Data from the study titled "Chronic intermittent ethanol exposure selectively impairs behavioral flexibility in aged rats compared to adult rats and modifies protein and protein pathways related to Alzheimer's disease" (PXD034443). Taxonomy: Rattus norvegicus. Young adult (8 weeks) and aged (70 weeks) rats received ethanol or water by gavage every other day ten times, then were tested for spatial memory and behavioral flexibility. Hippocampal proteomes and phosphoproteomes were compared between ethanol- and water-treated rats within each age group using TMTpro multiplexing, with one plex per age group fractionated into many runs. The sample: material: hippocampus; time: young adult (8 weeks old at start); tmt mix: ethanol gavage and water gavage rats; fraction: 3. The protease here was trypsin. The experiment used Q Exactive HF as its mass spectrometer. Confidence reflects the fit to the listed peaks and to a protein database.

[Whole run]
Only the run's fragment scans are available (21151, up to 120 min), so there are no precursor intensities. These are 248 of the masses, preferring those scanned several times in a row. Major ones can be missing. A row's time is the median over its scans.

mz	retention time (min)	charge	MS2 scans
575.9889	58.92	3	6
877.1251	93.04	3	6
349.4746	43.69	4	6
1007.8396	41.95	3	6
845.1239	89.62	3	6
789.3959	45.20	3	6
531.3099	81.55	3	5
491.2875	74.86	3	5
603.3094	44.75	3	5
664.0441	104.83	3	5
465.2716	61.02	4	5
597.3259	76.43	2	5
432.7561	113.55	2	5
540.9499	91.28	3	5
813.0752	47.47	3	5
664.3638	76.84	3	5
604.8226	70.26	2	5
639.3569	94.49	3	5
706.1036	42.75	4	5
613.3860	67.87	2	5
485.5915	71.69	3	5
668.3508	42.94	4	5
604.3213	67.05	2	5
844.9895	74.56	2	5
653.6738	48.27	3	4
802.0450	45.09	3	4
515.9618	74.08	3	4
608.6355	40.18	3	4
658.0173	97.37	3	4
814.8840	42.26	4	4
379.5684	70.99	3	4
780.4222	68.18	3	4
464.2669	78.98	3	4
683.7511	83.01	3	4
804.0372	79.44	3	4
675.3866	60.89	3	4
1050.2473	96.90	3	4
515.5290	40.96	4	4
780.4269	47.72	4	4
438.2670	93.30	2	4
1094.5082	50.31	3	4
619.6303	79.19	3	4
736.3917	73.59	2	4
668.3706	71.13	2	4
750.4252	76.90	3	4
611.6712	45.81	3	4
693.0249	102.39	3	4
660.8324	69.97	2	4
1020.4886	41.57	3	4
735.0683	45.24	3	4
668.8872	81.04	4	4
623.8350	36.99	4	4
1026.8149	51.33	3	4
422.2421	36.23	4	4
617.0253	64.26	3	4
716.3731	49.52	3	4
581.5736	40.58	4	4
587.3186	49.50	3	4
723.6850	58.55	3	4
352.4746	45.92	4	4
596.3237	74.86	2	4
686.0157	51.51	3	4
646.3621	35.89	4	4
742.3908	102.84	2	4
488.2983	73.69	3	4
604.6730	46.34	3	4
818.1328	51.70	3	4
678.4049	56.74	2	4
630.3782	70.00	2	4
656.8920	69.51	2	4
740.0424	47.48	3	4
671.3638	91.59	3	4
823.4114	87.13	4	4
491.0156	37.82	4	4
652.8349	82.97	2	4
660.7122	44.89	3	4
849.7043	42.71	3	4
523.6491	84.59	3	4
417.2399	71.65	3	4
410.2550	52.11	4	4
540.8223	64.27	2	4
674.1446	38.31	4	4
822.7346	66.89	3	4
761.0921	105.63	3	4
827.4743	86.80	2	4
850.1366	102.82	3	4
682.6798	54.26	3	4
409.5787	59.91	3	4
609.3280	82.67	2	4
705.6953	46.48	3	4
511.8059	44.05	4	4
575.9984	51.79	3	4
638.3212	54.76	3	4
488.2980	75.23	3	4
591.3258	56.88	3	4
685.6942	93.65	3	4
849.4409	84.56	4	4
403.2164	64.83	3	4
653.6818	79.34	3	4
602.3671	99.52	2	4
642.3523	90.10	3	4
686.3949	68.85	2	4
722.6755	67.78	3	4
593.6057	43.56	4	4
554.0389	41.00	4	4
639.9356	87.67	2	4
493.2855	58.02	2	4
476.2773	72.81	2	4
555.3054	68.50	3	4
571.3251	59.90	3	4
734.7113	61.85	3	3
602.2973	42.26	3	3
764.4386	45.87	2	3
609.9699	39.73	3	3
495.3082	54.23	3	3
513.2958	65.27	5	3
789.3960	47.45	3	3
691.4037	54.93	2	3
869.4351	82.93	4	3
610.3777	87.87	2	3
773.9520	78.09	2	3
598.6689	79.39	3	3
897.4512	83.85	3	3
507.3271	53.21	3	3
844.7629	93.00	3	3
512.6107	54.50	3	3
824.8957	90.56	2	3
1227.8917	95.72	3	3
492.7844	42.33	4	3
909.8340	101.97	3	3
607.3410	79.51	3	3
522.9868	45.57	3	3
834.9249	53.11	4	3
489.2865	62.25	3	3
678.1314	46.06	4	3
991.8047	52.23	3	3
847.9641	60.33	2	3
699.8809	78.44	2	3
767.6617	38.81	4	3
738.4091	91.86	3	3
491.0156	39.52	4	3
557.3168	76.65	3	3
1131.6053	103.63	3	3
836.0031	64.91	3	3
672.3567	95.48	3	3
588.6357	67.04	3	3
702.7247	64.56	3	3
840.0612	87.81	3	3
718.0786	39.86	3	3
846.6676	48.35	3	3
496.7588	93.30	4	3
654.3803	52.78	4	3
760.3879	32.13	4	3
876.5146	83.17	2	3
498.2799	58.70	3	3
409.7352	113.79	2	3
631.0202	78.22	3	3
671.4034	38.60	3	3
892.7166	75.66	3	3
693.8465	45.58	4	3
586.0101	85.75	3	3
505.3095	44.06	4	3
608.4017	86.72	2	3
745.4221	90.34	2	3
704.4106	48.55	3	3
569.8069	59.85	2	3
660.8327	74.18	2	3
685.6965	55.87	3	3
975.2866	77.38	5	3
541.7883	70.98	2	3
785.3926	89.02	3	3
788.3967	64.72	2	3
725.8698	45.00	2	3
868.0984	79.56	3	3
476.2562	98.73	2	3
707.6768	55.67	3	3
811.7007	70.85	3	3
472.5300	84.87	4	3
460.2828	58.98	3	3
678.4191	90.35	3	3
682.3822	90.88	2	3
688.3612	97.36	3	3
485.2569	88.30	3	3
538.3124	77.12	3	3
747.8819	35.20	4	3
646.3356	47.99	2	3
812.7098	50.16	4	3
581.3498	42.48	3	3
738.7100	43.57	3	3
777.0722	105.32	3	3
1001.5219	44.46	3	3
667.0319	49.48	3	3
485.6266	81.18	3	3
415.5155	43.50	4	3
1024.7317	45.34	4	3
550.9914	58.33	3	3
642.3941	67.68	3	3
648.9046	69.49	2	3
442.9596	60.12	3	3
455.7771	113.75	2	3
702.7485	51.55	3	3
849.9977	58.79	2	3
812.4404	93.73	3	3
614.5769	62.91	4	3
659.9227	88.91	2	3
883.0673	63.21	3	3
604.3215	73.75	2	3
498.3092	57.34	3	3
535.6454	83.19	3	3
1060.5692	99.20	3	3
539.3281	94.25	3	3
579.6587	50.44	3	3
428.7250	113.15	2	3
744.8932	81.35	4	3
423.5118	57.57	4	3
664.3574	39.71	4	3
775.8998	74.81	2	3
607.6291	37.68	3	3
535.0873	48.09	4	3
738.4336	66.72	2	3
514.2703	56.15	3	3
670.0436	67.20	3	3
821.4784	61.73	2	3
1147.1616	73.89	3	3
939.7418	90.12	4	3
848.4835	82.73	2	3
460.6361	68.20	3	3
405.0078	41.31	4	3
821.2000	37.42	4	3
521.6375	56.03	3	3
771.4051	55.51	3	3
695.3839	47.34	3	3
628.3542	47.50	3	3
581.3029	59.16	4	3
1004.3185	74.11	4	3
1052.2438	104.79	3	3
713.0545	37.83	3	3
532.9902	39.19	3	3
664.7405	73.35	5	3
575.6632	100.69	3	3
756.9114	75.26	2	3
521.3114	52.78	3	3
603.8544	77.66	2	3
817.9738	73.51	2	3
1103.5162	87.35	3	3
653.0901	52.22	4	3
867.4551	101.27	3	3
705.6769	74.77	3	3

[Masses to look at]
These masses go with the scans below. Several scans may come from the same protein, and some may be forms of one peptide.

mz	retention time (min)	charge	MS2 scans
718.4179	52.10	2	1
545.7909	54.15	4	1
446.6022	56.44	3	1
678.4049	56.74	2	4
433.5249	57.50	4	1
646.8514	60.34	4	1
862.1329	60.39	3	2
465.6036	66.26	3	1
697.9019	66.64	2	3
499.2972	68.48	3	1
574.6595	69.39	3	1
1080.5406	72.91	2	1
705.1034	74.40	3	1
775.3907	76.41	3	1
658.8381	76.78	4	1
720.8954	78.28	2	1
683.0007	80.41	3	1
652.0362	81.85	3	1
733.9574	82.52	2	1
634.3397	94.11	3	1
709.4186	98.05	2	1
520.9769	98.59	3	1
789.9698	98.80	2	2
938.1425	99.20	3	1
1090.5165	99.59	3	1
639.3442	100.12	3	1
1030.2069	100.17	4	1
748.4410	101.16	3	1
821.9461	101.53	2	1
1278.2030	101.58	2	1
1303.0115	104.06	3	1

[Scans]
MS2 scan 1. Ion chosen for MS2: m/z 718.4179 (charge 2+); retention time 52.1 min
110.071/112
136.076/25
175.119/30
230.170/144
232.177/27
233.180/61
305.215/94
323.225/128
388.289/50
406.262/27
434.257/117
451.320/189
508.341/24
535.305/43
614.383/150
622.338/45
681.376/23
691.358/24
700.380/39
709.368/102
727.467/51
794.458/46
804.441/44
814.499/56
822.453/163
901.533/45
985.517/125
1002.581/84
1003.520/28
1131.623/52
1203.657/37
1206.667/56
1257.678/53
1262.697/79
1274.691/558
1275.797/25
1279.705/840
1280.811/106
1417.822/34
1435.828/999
Likeliest peptide: (tmtpro)-ETSSLYK(tmtpro) - firm, 99%
Fragment ions: 451.320 (y1), 614.383 (y2), 727.467 (y3), 814.499 (y4), 901.533 (y5), 1002.581 (y6), 434.257 (b1), 535.305 (b2), 622.338 (b3), 709.368 (b4), 822.453 (b5), 985.517 (b6), 691.358 (b4-H2O), 804.441 (b5-H2O), 406.262 (a1), 681.376 (a4), 794.458 (a5), 1435.828 (p), 136.076 (Imm-Y), 305.215 (intact tag)

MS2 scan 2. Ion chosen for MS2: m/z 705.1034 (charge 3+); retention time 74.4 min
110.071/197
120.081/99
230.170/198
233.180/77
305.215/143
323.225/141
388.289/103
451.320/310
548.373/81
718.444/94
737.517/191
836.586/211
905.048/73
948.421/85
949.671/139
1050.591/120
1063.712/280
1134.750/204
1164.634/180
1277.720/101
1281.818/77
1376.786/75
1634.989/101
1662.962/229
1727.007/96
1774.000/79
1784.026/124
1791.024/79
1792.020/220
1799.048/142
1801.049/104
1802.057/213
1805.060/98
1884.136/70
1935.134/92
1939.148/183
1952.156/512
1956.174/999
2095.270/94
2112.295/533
Likeliest peptide: (tmtpro)-K(tmtpro)VINAFND(-h2o)GLK(tmtpro) - good, 85%; else none of these - speculative, 15%
Fragment ions: 451.320 (y1), 718.444 (y4), 1050.591 (y7), 1164.634 (y8), 1277.720 (y9), 1376.786 (y10), 737.517 (b1), 836.586 (b2), 949.671 (b3), 1063.712 (b4), 1134.750 (b5), 1281.818 (b6), 120.081 (Imm-F), 305.215 (intact tag)

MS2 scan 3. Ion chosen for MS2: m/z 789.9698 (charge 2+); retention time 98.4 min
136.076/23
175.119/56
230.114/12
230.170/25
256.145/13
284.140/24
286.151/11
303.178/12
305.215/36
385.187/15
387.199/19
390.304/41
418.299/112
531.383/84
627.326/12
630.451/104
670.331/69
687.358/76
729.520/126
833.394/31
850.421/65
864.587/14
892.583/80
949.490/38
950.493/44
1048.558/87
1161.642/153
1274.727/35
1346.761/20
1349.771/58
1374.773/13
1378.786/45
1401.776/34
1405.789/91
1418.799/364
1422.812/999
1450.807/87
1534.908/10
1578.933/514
Likeliest peptide: (tmtpro)-LLVVYPWTQR - firm, 99%
Fragment ions: 175.119 (y1), 303.178 (y2), 687.358 (y5), 850.421 (y6), 949.490 (y7), 1048.558 (y8), 1161.642 (y9), 418.299 (b1), 531.383 (b2), 630.451 (b3), 729.520 (b4), 892.583 (b5), 286.151 (y2-NH3), 387.199 (y3-NH3), 670.331 (y5-NH3), 833.394 (y6-NH3), 390.304 (a1), 864.587 (a5), 1578.933 (p), 385.187 (internal PWT), 136.076 (Imm-Y), 305.215 (intact tag), 950.493 (y7 isotope)

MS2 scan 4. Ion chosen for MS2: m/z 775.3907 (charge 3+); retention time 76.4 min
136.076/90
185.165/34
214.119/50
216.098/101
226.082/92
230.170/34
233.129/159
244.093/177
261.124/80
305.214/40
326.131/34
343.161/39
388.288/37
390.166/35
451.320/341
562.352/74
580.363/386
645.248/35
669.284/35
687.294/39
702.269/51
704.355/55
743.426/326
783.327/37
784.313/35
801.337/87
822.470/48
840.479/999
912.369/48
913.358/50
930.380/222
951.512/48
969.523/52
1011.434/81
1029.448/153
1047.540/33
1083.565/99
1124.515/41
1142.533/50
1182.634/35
Likeliest peptide: NETGGGEGVEVLVNEPYEK(tmtpro) - firm, 99%
Fragment ions: 451.320 (y1), 580.363 (y2), 743.426 (y3), 840.479 (y4), 969.523 (y5), 1083.565 (y6), 1182.634 (y7), 244.093 (b2), 645.248 (b7), 702.269 (b8), 801.337 (b9), 930.380 (b10), 1029.448 (b11), 1142.533 (b12), 562.352 (y2-H2O), 822.470 (y4-H2O), 951.512 (y5-H2O), 226.082 (b2-H2O), 783.327 (b9-H2O), 784.313 (b9-NH3), 912.369 (b10-H2O), 913.358 (b10-NH3), 1011.434 (b11-H2O), 1124.515 (b12-H2O), 216.098 (a2), 214.119 (internal VN), 233.129 (internal PY-CO), 261.124 (internal PY), 343.161 (internal VNE), 390.166 (internal EPY), 136.076 (Imm-Y), 305.214 (intact tag)

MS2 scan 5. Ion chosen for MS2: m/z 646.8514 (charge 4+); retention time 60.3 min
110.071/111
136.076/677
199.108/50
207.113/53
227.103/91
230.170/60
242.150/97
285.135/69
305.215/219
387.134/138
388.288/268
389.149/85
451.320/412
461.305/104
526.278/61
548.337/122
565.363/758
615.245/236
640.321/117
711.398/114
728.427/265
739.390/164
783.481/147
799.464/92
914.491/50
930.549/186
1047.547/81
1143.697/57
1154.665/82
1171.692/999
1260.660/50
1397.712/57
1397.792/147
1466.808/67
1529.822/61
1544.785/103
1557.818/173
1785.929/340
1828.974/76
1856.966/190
Likeliest peptide: LQFHNVK(tmtpro)PEC(cam)LDAYNK(tmtpro) - firm, 99%
Fragment ions: 451.320 (y1), 565.363 (y2), 728.427 (y3), 799.464 (y4), 914.491 (y5), 242.150 (b2), 526.278 (b4), 640.321 (b5), 739.390 (b6), 1171.692 (b7), 1397.792 (b9), 1557.818 (b10), 1785.929 (b12), 1856.966 (b13), 548.337 (y2-NH3), 711.398 (y3-NH3), 1828.974 (y10-NH3), 1154.665 (b7-NH3), 1143.697 (a7), 1529.822 (a10), 199.108 (internal PE-CO), 227.103 (internal PE), 285.135 (internal FH), 387.134 (internal PEC(cam)), 389.149 (internal C(cam)LD), 615.245 (internal PEC(cam)LD), 783.481 (internal HNVK(tmtpro)), 110.071 (Imm-H), 136.076 (Imm-Y), 305.215 (intact tag)

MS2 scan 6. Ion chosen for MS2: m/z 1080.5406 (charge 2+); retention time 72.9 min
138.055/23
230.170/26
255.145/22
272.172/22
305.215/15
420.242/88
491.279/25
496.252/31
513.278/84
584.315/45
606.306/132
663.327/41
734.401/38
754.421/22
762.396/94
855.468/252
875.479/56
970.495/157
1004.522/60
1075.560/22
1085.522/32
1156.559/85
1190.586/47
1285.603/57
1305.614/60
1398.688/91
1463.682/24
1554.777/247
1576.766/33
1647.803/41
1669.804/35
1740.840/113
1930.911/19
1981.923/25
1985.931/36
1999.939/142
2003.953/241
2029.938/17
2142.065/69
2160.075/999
Likeliest peptide: (tmtpro)-DADGVLEADDTGIAPGSPR - firm, 99%
Fragment ions: 272.172 (y2), 513.278 (y5), 584.315 (y6), 754.421 (y8), 855.468 (y9), 970.495 (y10), 1085.522 (y11), 1156.559 (y12), 1285.603 (y13), 1398.688 (y14), 1554.777 (y16), 1669.804 (y17), 1740.840 (y18), 420.242 (b1), 491.279 (b2), 606.306 (b3), 663.327 (b4), 762.396 (b5), 875.479 (b6), 1004.522 (b7), 1075.560 (b8), 1190.586 (b9), 1305.614 (b10), 1463.682 (b12), 1576.766 (b13), 1647.803 (b14), 255.145 (y2-NH3), 496.252 (y5-NH3), 734.401 (a5), 2160.075 (p), 305.215 (intact tag)

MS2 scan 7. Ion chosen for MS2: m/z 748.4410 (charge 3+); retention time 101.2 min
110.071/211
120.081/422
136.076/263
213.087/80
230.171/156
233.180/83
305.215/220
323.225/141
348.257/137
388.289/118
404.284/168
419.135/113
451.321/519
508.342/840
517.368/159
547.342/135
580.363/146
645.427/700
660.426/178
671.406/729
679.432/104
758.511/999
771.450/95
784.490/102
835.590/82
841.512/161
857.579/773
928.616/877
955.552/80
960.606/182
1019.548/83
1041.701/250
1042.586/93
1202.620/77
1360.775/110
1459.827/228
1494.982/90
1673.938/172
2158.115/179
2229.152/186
Likeliest peptide: (tmtpro)-VLQIVAIC(cam)SNGLYGK(tmtpro) - firm, 99%
Fragment ions: 451.321 (y1), 508.342 (y2), 671.406 (y3), 784.490 (y4), 841.512 (y5), 955.552 (y6), 1042.586 (y7), 1202.620 (y8), 404.284 (b1), 517.368 (b2), 645.427 (b3), 758.511 (b4), 857.579 (b5), 928.616 (b6), 1041.701 (b7), 1459.827 (b11), 419.135 (internal C(cam)SNG), 136.076 (Imm-Y), 305.215 (intact tag)

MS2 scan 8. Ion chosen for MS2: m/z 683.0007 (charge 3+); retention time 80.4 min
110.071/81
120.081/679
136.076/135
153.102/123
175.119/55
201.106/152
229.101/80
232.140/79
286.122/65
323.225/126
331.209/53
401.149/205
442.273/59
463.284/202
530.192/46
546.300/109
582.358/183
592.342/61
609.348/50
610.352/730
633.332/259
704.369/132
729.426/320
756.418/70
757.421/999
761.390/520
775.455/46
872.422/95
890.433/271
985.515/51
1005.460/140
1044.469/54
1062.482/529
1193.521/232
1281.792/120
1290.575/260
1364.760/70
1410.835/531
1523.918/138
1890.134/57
Likeliest peptide: (tmtpro)-GTFFPMGDEGASSQVGR - firm, 99%
Fragment ions: 175.119 (y1), 232.140 (y2), 331.209 (y3), 546.300 (y5), 633.332 (y6), 704.369 (y7), 761.390 (y8), 890.433 (y9), 1005.460 (y10), 1062.482 (y11), 1193.521 (y12), 1290.575 (y13), 463.284 (b2), 610.352 (b3), 757.421 (b4), 985.515 (b6), 872.422 (y9-H2O), 1044.469 (y11-H2O), 592.342 (b3-H2O), 582.358 (a3), 729.426 (a4), 201.106 (internal PM-CO), 229.101 (internal PM), 286.122 (internal PMG), 401.149 (internal PMGD), 530.192 (internal PMGDE), 120.081 (Imm-F)

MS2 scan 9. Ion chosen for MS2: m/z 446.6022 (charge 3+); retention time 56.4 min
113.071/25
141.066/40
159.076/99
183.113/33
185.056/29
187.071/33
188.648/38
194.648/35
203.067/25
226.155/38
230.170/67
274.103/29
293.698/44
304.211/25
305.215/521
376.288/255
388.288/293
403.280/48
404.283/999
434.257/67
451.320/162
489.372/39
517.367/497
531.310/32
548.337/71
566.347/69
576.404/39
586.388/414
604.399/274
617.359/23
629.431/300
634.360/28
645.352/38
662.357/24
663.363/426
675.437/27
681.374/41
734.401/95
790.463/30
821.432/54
Likeliest peptide: (tmtpro)-VLSADD(-h2o)K(tmtpro) - fair, 75%; else (tmtpro)-VLSAD(-h2o)DK(tmtpro) - speculative, 15%
Too few site-determining ions to place the modification firmly.
Fragment ions (top candidate): 451.320 (y1), 548.337 (y2), 663.363 (y3), 734.401 (y4), 821.432 (y5), 404.283 (b1), 517.367 (b2), 604.399 (b3), 675.437 (b4), 790.463 (b5), 531.310 (y2-NH3), 645.352 (y3-H2O), 586.388 (b3-H2O), 376.288 (a1), 489.372 (a2), 576.404 (a3), 141.066 (internal SA-H2O), 159.076 (internal SA), 187.071 (internal AD), 274.103 (internal SAD), 305.215 (intact tag)

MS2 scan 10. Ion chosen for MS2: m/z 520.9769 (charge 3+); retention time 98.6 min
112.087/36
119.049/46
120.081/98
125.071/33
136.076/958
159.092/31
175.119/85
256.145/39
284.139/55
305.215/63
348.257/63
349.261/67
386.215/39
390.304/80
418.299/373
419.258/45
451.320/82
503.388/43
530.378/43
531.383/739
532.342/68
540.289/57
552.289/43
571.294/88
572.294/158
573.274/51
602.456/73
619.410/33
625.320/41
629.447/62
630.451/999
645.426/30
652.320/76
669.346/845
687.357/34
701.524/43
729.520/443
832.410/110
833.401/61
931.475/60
Relative to scan 3, the neutral mass is about 18.02 Da lighter. Recurring here: scan 3's b1, b2, b3, b4 and y1. Moved by the same mass: that scan's y5 to 669.346, y6 to 832.410, y7 to 931.475.
Likeliest peptide: (tmtpro)-LLVVYPWT(-h2o)QR - good, 85%; else none of these - speculative, 15%
Fragment ions: 175.119 (y1), 386.215 (y3), 572.294 (y4), 669.346 (y5), 832.410 (y6), 931.475 (y7), 418.299 (b1), 531.383 (b2), 630.451 (b3), 729.520 (b4), 652.320 (y5-NH3), 390.304 (a1), 503.388 (a2), 602.456 (a3), 701.524 (a4), 256.145 (internal PW-CO), 284.139 (internal PW), 112.087 (Imm-R-NH3), 136.076 (Imm-Y), 159.092 (Imm-W), 305.215 (intact tag)

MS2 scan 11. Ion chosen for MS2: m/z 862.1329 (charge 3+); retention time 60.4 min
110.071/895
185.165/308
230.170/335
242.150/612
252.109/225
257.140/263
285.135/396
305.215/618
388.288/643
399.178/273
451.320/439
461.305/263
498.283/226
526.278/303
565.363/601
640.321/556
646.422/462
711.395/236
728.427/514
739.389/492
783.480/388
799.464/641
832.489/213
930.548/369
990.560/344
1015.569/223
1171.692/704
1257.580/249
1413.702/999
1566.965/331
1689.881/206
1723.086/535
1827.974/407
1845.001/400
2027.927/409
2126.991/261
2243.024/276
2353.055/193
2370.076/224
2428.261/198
Same neutral mass as scan 5, in a different charge state and at about the same time. Shared peaks include that scan's b4, b5, b6, b7, y1, y2, y3 and y4.
Likeliest peptide: LQFHNVK(tmtpro)PEC(cam)LDAYNK(tmtpro) - firm, 99%
Fragment ions: 451.320 (y1), 565.363 (y2), 728.427 (y3), 799.464 (y4), 1413.702 (y9), 242.150 (b2), 526.278 (b4), 640.321 (b5), 739.389 (b6), 1171.692 (b7), 711.395 (y3-NH3), 498.283 (a4), 252.109 (internal HN), 257.140 (internal FH-CO), 285.135 (internal FH), 399.178 (internal FHN), 646.422 (internal NVK(tmtpro)), 783.480 (internal HNVK(tmtpro)), 110.071 (Imm-H), 305.215 (intact tag)

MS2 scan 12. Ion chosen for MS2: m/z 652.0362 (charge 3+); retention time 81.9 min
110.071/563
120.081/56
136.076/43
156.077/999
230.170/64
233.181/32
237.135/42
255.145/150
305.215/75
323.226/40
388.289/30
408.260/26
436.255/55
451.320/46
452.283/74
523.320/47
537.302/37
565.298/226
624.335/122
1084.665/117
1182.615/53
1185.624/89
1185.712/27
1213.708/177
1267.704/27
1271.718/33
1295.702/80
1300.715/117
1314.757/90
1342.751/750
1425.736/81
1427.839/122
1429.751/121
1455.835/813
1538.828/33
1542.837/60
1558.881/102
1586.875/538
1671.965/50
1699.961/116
Likeliest peptide: (tmtpro)-FAEK(tmtpro)EELMLVH - firm, 99%
Fragment ions: 156.077 (y1), 255.145 (y2), 452.283 (b1), 523.320 (b2), 1084.665 (b4), 1213.708 (b5), 1342.751 (b6), 1455.835 (b7), 1586.875 (b8), 1699.961 (b9), 237.135 (y2-H2O), 1185.712 (a5), 1314.757 (a6), 1427.839 (a7), 1558.881 (a8), 1671.965 (a9), 110.071 (Imm-H), 120.081 (Imm-F), 305.215 (intact tag)

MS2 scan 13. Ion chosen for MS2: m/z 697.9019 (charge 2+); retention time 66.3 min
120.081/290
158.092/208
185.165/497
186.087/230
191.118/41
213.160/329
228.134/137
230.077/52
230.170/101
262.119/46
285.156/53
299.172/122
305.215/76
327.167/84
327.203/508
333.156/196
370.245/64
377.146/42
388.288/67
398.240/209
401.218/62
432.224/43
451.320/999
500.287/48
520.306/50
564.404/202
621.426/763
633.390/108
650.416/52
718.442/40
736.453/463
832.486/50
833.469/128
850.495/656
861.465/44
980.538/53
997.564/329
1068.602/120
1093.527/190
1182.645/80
Likeliest peptide: VINAFNDGLK(tmtpro) - firm, 99%
Fragment ions: 451.320 (y1), 564.404 (y2), 621.426 (y3), 736.453 (y4), 850.495 (y5), 997.564 (y6), 1068.602 (y7), 1182.645 (y8), 213.160 (b2), 327.203 (b3), 398.240 (b4), 718.442 (y4-H2O), 832.486 (y5-H2O), 833.469 (y5-NH3), 980.538 (y6-NH3), 185.165 (a2), 370.245 (a4), 158.092 (internal NA-CO), 186.087 (internal NA), 228.134 (internal IN), 230.077 (internal ND), 262.119 (internal FN), 299.172 (internal INA), 333.156 (internal NAF), 377.146 (internal FND), 120.081 (Imm-F), 305.215 (intact tag)

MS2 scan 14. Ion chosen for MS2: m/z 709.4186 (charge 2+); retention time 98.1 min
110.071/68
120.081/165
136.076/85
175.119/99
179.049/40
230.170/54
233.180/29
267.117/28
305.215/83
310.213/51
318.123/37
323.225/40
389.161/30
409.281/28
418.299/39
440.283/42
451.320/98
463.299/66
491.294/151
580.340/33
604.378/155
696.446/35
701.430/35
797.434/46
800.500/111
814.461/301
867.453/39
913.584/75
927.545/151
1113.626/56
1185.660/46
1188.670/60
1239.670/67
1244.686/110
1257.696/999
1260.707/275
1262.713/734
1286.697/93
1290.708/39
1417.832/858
Likeliest peptide: (tmtpro)-WLPVLVAC(cam)R - firm, 99%
Fragment ions: 175.119 (y1), 814.461 (y7), 927.545 (y8), 491.294 (b1), 604.378 (b2), 701.430 (b3), 800.500 (b4), 913.584 (b5), 318.123 (y2-NH3), 389.161 (y3-NH3), 797.434 (y7-NH3), 463.299 (a1), 1417.832 (p), 310.213 (internal LPV), 409.281 (internal PVLV), 305.215 (intact tag)

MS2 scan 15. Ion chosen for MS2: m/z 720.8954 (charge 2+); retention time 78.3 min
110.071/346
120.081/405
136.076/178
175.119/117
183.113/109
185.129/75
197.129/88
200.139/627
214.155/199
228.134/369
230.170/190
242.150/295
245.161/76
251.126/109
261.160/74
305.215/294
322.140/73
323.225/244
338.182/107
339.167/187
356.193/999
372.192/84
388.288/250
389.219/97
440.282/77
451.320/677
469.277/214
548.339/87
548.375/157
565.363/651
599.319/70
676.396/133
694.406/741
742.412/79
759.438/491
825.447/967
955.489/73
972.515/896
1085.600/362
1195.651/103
Likeliest peptide: NLQLFMENK(tmtpro) - firm, 99%
Fragment ions: 451.320 (y1), 565.363 (y2), 694.406 (y3), 825.447 (y4), 972.515 (y5), 1085.600 (y6), 228.134 (b2), 356.193 (b3), 469.277 (b4), 548.339 (y2-NH3), 676.396 (y3-H2O), 955.489 (y5-NH3), 1195.651 (y7-H2O), 338.182 (b3-H2O), 339.167 (b3-NH3), 599.319 (b5-NH3), 200.139 (a2), 214.155 (internal LQ-CO), 242.150 (internal LQ), 261.160 (internal LF), 389.219 (internal QLF), 120.081 (Imm-F), 305.215 (intact tag)

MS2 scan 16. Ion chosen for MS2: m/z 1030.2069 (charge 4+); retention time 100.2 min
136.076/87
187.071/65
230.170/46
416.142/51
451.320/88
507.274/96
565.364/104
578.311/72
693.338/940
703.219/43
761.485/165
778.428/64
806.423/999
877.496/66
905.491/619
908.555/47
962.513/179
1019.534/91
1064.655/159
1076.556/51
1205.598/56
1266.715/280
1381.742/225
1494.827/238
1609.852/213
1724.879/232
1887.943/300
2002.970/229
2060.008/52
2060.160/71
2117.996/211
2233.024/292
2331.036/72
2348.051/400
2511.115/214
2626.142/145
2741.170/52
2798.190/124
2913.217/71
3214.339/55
Likeliest peptide: (tmtpro)-SDADLVGGGEDGDDYDDDDYDDIDSDRFPVNK(tmtpro) - firm, 99%
Fragment ions: 451.320 (y1), 565.364 (y2), 761.485 (y4), 908.555 (y5), 1064.655 (y6), 1266.715 (y8), 1381.742 (y9), 1494.827 (y10), 1609.852 (y11), 1724.879 (y12), 1887.943 (y13), 2002.970 (y14), 2117.996 (y15), 2233.024 (y16), 2348.051 (y17), 2511.115 (y18), 2626.142 (y19), 2741.170 (y20), 2798.190 (y21), 2913.217 (y22), 507.274 (b2), 578.311 (b3), 693.338 (b4), 806.423 (b5), 905.491 (b6), 962.513 (b7), 1019.534 (b8), 1076.556 (b9), 1205.598 (b10), 2331.036 (y17-NH3), 778.428 (a5), 877.496 (a6), 187.071 (internal DA), 136.076 (Imm-Y)

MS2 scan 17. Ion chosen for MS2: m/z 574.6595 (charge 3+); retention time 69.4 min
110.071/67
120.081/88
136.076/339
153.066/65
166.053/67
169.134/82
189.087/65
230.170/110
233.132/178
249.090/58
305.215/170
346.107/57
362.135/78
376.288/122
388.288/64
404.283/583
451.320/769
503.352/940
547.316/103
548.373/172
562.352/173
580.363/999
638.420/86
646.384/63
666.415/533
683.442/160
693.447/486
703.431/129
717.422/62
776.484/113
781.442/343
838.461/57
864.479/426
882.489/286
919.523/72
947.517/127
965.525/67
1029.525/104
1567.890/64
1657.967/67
Likeliest peptide: (tmtpro)-VVYDTM(ox)IEK(tmtpro) - firm, 99%
Fragment ions: 451.320 (y1), 580.363 (y2), 693.447 (y3), 404.283 (b1), 503.352 (b2), 666.415 (b3), 781.442 (b4), 882.489 (b5), 1029.525 (b6), 562.352 (y2-H2O), 776.484 (y4-CH4SO), 864.479 (b5-H2O), 965.525 (b6-CH4SO), 376.288 (a1), 638.420 (a3), 249.090 (internal TM(ox)), 136.076 (Imm-Y), 305.215 (intact tag)

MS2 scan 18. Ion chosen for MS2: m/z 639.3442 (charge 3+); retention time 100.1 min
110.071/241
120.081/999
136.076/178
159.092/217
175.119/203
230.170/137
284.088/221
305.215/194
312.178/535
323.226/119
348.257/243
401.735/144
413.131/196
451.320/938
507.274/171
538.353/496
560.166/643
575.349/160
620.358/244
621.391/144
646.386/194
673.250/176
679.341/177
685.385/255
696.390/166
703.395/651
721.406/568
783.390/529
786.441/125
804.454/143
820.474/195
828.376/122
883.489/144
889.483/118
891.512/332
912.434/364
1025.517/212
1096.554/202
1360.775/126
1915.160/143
Likeliest peptide: (tmtpro)-DSLTVALEGWLDHR - firm, 99%
Fragment ions: 175.119 (y1), 312.178 (y2), 783.390 (y6), 912.434 (y7), 1025.517 (y8), 1096.554 (y9), 507.274 (b2), 620.358 (b3), 721.406 (b4), 820.474 (b5), 891.512 (b6), 703.395 (b4-H2O), 110.071 (Imm-H), 159.092 (Imm-W), 305.215 (intact tag)

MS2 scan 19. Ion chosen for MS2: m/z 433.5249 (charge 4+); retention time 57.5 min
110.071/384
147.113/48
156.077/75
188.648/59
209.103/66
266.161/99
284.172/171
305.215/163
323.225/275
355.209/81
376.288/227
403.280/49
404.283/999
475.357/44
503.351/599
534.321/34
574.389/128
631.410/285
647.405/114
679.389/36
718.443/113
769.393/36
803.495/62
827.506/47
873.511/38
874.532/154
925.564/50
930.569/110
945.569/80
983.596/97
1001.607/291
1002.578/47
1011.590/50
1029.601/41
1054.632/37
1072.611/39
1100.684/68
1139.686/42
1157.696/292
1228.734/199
Likeliest peptide: (tmtpro)-VVAGVASALAHK(tmtpro) - firm, 99%
Fragment ions: 930.569 (y6), 1001.607 (y7), 1100.684 (y8), 1157.696 (y9), 1228.734 (y10), 404.283 (b1), 503.351 (b2), 574.389 (b3), 631.410 (b4), 983.596 (y7-H2O), 1139.686 (y9-H2O), 376.288 (a1), 475.357 (a2), 209.103 (internal AH), 110.071 (Imm-H), 305.215 (intact tag)

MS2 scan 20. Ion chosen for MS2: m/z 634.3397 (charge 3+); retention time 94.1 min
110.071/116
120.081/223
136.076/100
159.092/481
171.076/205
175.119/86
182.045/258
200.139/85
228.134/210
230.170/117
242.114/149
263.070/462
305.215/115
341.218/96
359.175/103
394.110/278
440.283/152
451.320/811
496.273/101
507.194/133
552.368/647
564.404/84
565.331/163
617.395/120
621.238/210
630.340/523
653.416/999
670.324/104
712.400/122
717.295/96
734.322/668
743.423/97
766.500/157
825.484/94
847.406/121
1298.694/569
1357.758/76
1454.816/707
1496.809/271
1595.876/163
Likeliest peptide: DM(ox)MLNIINSSITTK(tmtpro) - good, 95%
Fragment ions: 451.320 (y1), 552.368 (y2), 653.416 (y3), 766.500 (y4), 263.070 (b2), 394.110 (b3), 507.194 (b4), 621.238 (b5), 734.322 (b6), 847.406 (b7), 670.324 (b6-CH4SO), 717.295 (b6-NH3), 200.139 (internal LN-CO), 228.134 (internal LN), 341.218 (internal LNI), 359.175 (internal MLN), 305.215 (intact tag)

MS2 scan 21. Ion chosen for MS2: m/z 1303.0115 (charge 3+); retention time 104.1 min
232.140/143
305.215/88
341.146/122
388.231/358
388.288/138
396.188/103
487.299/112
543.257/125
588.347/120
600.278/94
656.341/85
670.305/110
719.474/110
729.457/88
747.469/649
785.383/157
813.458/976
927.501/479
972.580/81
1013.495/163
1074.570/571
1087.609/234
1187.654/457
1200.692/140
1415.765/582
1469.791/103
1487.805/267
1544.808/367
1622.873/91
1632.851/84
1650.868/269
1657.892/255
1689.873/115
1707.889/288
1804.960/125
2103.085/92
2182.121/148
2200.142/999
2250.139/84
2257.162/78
Likeliest peptide: LNSK(tmtpro)PQDLTDAYGPPSNFLEIDIFNPQTVGVGR - firm, 99%
Fragment ions: 232.140 (y2), 388.231 (y4), 487.299 (y5), 588.347 (y6), 813.458 (y8), 927.501 (y9), 1074.570 (y10), 1187.654 (y11), 1415.765 (y13), 1544.808 (y14), 1657.892 (y15), 2200.142 (y20), 2257.162 (y21), 747.469 (b4), 972.580 (b6), 1087.609 (b7), 1200.692 (b8), 1487.805 (b11), 1650.868 (b12), 1707.889 (b13), 2103.085 (b17), 2250.139 (b18), 2182.121 (y20-H2O), 729.457 (b4-H2O), 1469.791 (b11-H2O), 1632.851 (b12-H2O), 1689.873 (b13-H2O), 719.474 (a4), 1622.873 (a12), 341.146 (internal PQD), 396.188 (internal PPSN), 543.257 (internal PPSNF), 656.341 (internal PPSNFL), 670.305 (internal PQDLTD), 305.215 (intact tag)

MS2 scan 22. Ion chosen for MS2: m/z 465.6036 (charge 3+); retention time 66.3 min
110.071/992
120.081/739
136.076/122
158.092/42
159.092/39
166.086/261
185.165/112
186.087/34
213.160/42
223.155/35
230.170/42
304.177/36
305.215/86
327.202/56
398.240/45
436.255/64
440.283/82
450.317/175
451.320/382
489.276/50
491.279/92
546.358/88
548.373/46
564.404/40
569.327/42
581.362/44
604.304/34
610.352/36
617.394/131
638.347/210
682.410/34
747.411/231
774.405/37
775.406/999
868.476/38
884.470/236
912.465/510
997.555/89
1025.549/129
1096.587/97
The same neutral mass as scan 13, at another charge and at about the same time. Shared peaks include scan 13's b2, b3, b4, y1, y2 and y6.
Likeliest peptide: VINAFNDGLK(tmtpro) - fair, 80%; else none of these - speculative, 20%
Fragment ions: 451.320 (y1), 564.404 (y2), 997.555 (y6), 213.160 (b2), 327.202 (b3), 398.240 (b4), 185.165 (a2), 120.081 (Imm-F), 305.215 (intact tag)

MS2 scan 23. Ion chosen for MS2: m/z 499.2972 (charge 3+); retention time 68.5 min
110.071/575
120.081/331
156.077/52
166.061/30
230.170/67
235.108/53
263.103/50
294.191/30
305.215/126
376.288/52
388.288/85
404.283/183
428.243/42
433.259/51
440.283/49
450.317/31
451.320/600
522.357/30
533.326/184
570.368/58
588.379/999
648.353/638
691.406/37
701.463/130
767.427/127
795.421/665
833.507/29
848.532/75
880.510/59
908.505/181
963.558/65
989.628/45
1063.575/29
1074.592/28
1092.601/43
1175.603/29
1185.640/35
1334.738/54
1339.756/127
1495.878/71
Likeliest peptide: (tmtpro)-VEN(deam)FIHK(tmtpro) - firm, 99%
Fragment ions: 451.320 (y1), 588.379 (y2), 701.463 (y3), 848.532 (y4), 963.558 (y5), 1092.601 (y6), 404.283 (b1), 533.326 (b2), 648.353 (b3), 795.421 (b4), 908.505 (b5), 570.368 (y2-H2O), 1074.592 (y6-H2O), 376.288 (a1), 767.427 (a4), 880.510 (a5), 1495.878 (p), 235.108 (internal N(deam)F-CO), 263.103 (internal N(deam)F), 110.071 (Imm-H), 120.081 (Imm-F), 305.215 (intact tag)

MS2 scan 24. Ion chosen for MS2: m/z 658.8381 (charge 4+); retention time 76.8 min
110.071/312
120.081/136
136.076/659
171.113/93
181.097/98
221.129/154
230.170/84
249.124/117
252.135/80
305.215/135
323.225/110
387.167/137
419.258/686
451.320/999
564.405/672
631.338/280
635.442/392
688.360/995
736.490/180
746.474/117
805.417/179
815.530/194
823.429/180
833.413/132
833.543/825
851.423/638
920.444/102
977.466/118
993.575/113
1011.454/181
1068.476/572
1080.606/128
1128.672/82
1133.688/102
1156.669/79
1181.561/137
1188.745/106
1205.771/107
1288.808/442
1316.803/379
Likeliest peptide: (tmtpro)-NPDGYC(cam)GLGGTGVSC(cam)PTAIK(tmtpro) - firm, 99%
Fragment ions: 451.320 (y1), 564.405 (y2), 635.442 (y3), 736.490 (y4), 833.543 (y5), 993.575 (y6), 1080.606 (y7), 419.258 (b1), 631.338 (b3), 688.360 (b4), 851.423 (b5), 1011.454 (b6), 1068.476 (b7), 1181.561 (b8), 815.530 (y5-H2O), 833.413 (b5-H2O), 823.429 (a5), 171.113 (internal GL), 136.076 (Imm-Y), 305.215 (intact tag)

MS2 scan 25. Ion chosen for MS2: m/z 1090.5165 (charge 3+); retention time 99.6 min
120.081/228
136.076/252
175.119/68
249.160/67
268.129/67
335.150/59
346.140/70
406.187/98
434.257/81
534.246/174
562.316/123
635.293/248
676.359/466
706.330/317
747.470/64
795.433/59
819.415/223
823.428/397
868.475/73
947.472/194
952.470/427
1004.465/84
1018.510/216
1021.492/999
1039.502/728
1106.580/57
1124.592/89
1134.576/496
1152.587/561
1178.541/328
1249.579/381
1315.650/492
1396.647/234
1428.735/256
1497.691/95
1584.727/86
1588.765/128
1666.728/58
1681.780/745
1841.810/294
Likeliest peptide: (tmtpro)-EGANFESIYIC(cam)PSTFAC(cam)AQLATGAAC(cam)R - firm, 99%
Fragment ions: 175.119 (y1), 335.150 (y2), 406.187 (y3), 534.246 (y5), 635.293 (y6), 706.330 (y7), 819.415 (y8), 947.472 (y9), 1018.510 (y10), 1178.541 (y11), 1249.579 (y12), 1396.647 (y13), 1497.691 (y14), 1584.727 (y15), 1681.780 (y16), 1841.810 (y17), 434.257 (b1), 562.316 (b3), 676.359 (b4), 823.428 (b5), 952.470 (b6), 1039.502 (b7), 1152.587 (b8), 1315.650 (b9), 1428.735 (b10), 1588.765 (b11), 1021.492 (b7-H2O), 1134.576 (b8-H2O), 795.433 (a5), 1124.592 (a8), 120.081 (Imm-F), 136.076 (Imm-Y)

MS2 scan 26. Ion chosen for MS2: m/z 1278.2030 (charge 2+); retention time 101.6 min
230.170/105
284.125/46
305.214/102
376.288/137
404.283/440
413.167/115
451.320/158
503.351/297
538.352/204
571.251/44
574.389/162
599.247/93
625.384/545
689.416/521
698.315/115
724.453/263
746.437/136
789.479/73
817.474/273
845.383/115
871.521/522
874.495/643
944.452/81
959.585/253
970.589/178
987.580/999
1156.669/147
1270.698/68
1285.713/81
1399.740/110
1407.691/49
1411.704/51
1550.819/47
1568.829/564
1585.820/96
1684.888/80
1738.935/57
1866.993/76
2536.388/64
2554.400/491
Likeliest peptide: (tmtpro)-VVADGAGLPGEEWVFVSSK(tmtpro) - firm, 99%
Fragment ions: 451.320 (y1), 538.352 (y2), 625.384 (y3), 724.453 (y4), 871.521 (y5), 970.589 (y6), 1156.669 (y7), 1285.713 (y8), 1568.829 (y11), 1738.935 (y13), 1866.993 (y15), 404.283 (b1), 503.351 (b2), 574.389 (b3), 689.416 (b4), 746.437 (b5), 817.474 (b6), 874.495 (b7), 987.580 (b8), 1270.698 (b11), 1399.740 (b12), 1585.820 (b13), 1684.888 (b14), 1550.819 (y11-H2O), 376.288 (a1), 789.479 (a6), 959.585 (a8), 284.125 (internal PGE), 413.167 (internal PGEE), 599.247 (internal PGEEW), 698.315 (internal PGEEWV), 305.214 (intact tag)

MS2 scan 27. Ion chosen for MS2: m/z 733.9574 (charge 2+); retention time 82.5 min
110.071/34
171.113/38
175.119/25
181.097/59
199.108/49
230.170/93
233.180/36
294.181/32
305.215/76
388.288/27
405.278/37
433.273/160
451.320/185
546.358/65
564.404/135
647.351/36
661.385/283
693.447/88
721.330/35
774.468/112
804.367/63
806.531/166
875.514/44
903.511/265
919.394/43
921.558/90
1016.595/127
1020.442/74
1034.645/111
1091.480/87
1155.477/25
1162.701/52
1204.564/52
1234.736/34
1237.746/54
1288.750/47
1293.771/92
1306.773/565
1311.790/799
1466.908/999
Likeliest peptide: (tmtpro)-QLDIELK(tmtpro) - tentative, 50%; else (tmtpro)-QLDLELK(tmtpro) - tentative, 50%
The sequence fits with Ile and with Leu.
Fragment ions (top candidate): 451.320 (y1), 564.404 (y2), 693.447 (y3), 806.531 (y4), 921.558 (y5), 1034.645 (y6), 433.273 (b1), 546.358 (b2), 661.385 (b3), 774.468 (b4), 903.511 (b5), 1016.595 (b6), 405.278 (a1), 875.514 (a5), 1466.908 (p), 305.215 (intact tag)

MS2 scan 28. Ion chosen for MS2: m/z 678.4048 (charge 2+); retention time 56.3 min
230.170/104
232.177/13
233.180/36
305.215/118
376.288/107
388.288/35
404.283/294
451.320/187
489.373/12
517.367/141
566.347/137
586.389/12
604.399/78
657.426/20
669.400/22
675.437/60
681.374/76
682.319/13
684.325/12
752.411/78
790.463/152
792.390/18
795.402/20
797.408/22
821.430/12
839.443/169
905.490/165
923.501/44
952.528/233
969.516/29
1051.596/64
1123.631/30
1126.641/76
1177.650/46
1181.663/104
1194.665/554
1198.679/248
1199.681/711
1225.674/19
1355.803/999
Likeliest peptide: (tmtpro)-VLSADDK(tmtpro) - firm, 99%
Fragment ions: 451.320 (y1), 566.347 (y2), 681.374 (y3), 752.411 (y4), 839.443 (y5), 952.528 (y6), 404.283 (b1), 517.367 (b2), 604.399 (b3), 675.437 (b4), 790.463 (b5), 905.490 (b6), 821.430 (y5-H2O), 586.389 (b3-H2O), 657.426 (b4-H2O), 376.288 (a1), 489.373 (a2), 669.400 (p-H2O^2+), 1355.803 (p), 305.215 (intact tag)

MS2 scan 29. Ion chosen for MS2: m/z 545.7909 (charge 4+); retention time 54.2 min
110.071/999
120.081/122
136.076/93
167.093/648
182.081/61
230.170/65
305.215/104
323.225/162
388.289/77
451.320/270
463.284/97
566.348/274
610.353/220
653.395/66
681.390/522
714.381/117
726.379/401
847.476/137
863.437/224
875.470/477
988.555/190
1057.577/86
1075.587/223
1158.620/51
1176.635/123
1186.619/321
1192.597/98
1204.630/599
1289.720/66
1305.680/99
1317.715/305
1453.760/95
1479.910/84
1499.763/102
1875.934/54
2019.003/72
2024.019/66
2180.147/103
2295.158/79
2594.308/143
Likeliest peptide: (tmtpro)-GTFAH(cam)LSELHC(cam)DK(tmtpro) - good, 90%
Fragment ions: 451.320 (y1), 566.348 (y2), 726.379 (y3), 863.437 (y4), 1192.597 (y7), 1305.680 (y8), 1499.763 (y9), 463.284 (b2), 610.353 (b3), 681.390 (b4), 875.470 (b5), 988.555 (b6), 1075.587 (b7), 1204.630 (b8), 1317.715 (b9), 1057.577 (b7-H2O), 1186.619 (b8-H2O), 653.395 (a4), 847.476 (a5), 1176.635 (a8), 1289.720 (a9), 2180.147 (p), 110.071 (Imm-H), 120.081 (Imm-F), 305.215 (intact tag)

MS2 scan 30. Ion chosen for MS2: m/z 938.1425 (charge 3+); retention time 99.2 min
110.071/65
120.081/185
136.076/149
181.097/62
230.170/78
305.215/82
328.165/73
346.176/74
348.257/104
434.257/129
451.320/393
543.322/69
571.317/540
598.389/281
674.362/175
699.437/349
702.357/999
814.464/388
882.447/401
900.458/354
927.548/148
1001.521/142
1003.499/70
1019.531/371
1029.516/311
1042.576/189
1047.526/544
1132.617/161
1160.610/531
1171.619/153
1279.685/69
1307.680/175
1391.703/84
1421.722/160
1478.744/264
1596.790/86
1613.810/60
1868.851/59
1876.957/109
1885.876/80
Likeliest peptide: (tmtpro)-EHMPTFLFNGYEDLDTFK(tmtpro) - firm, 99%
Fragment ions: 451.320 (y1), 598.389 (y2), 699.437 (y3), 814.464 (y4), 927.548 (y5), 1042.576 (y6), 1171.619 (y7), 1391.703 (y9), 434.257 (b1), 571.317 (b2), 702.357 (b3), 900.458 (b5), 1047.526 (b6), 1160.610 (b7), 1307.680 (b8), 1421.722 (b9), 1478.744 (b10), 1885.876 (b13), 882.447 (b5-H2O), 1029.516 (b6-H2O), 1868.851 (b13-NH3), 543.322 (a2), 674.362 (a3), 1019.531 (a6), 1132.617 (a7), 1279.685 (a8), 328.165 (internal PTF-H2O), 346.176 (internal PTF), 110.071 (Imm-H), 120.081 (Imm-F), 136.076 (Imm-Y), 305.215 (intact tag)

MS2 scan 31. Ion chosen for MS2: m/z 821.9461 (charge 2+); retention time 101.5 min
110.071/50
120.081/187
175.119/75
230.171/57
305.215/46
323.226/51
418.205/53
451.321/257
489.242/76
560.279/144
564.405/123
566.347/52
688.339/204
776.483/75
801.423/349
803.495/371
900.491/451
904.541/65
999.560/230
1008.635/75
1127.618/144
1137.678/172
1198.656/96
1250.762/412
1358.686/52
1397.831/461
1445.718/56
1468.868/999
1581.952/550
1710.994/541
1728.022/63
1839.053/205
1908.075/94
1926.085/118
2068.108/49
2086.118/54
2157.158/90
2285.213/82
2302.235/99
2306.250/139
Likeliest peptide: not identified

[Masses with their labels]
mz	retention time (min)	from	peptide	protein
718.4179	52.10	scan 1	(tmtpro)-ETSSLYK(tmtpro)	Nipsnap2
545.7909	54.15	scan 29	(tmtpro)-GTFAH(cam)LSELHC(cam)DK(tmtpro)	Hemoglobin subunit beta-2 (P11517) (or a close relative)
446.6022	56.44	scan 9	(tmtpro)-VLSADD(-h2o)K(tmtpro) (site uncertain)	Hba1 (or a close relative)
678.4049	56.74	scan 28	(tmtpro)-VLSADDK(tmtpro)	Hba1 (or a close relative)
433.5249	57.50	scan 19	(tmtpro)-VVAGVASALAHK(tmtpro)	Hemoglobin subunit beta-2 (P11517) (or a close relative)
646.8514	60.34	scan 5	LQFHNVK(tmtpro)PEC(cam)LDAYNK(tmtpro)	Nipsnap2
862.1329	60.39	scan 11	LQFHNVK(tmtpro)PEC(cam)LDAYNK(tmtpro)	Nipsnap2
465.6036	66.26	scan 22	VINAFNDGLK(tmtpro) (uncertain)	Hemoglobin subunit beta-2 (P11517) (or a close relative), if the peptide is right
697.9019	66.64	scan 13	VINAFNDGLK(tmtpro)	Hemoglobin subunit beta-2 (P11517) (or a close relative)
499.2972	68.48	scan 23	(tmtpro)-VEN(deam)FIHK(tmtpro)	Pitpna
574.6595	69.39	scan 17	(tmtpro)-VVYDTM(ox)IEK(tmtpro)	Ptprz1
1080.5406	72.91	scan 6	(tmtpro)-DADGVLEADDTGIAPGSPR	Ptprz1
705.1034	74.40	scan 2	(tmtpro)-K(tmtpro)VINAFND(-h2o)GLK(tmtpro)	Hemoglobin subunit beta-2 (P11517) (or a close relative)
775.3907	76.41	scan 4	NETGGGEGVEVLVNEPYEK(tmtpro)	Pitpna
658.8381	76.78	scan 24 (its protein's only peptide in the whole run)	(tmtpro)-NPDGYC(cam)GLGGTGVSC(cam)PTAIK(tmtpro)	Msra (rests on one peptide)
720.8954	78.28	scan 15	NLQLFMENK(tmtpro)	Top1
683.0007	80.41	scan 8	(tmtpro)-GTFFPMGDEGASSQVGR	Hdac6
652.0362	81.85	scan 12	(tmtpro)-FAEK(tmtpro)EELMLVH	Hdac6
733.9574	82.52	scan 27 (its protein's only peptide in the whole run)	(tmtpro)-QLDIELK(tmtpro) (I or L uncertain)	Pkn2 (rests on one peptide)
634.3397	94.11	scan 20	DM(ox)MLNIINSSITTK(tmtpro)	Cct3
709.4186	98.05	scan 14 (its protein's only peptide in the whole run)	(tmtpro)-WLPVLVAC(cam)R	Slc29a1 (rests on one peptide)
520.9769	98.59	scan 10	(tmtpro)-LLVVYPWT(-h2o)QR	Hemoglobin subunit beta-2 (P11517) (or a close relative)
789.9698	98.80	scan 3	(tmtpro)-LLVVYPWTQR	Hemoglobin subunit beta-2 (P11517) (or a close relative)
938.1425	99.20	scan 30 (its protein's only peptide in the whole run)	(tmtpro)-EHMPTFLFNGYEDLDTFK(tmtpro)	Sash1 (rests on one peptide)
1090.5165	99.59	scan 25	(tmtpro)-EGANFESIYIC(cam)PSTFAC(cam)AQLATGAAC(cam)R	Hdac6
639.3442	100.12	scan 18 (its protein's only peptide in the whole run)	(tmtpro)-DSLTVALEGWLDHR	Tmem177 (rests on one peptide)
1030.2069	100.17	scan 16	(tmtpro)-SDADLVGGGEDGDDYDDDDYDDIDSDRFPVNK(tmtpro)	Ptprz1
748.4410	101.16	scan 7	(tmtpro)-VLQIVAIC(cam)SNGLYGK(tmtpro)	Ptprz1
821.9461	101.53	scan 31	unknown	-
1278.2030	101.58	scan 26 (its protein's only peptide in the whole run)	(tmtpro)-VVADGAGLPGEEWVFVSSK(tmtpro)	Gfus (rests on one peptide)
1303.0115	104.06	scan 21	LNSK(tmtpro)PQDLTDAYGPPSNFLEIDIFNPQTVGVGR	RCG36369, isoform CRA_b (A6IQ98)

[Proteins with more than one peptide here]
- Scans 1, 5 and 11: 2 peptides of Glioblastoma amplified sequence (Nipsnap2, Q5RK08). These scans cover residues 64-86 of its 281 residues.
- Scans 2, 3, 10, 13, 19 and 29: 5 peptides of Hemoglobin subunit beta-2 (P11517). These scans cover residues 32-41, 67-77, 84-96 and 134-145 of its 147 residues. Each could also come from a close relative. Scan 22 may belong here too.
- Scans 4 and 23: 2 peptides of Phosphatidylinositol transfer protein alpha isoform (Pitpna, P16446). These scans cover residues 32-50 and 210-216 of its 271 residues.
- Scans 6, 7, 16 and 17: 4 peptides of Receptor-type tyrosine-protein phosphatase zeta (Ptprz1, Q62656). These scans cover residues 337-345, 385-399, 1416-1447 and 1578-1596 of its 2316 residues.
- Scans 8, 12 and 25: 3 peptides of Protein deacetylase HDAC6 (Hdac6, A0A8I6GM68). These scans cover residues 134-144, 592-618 and 707-723 of its 1183 residues.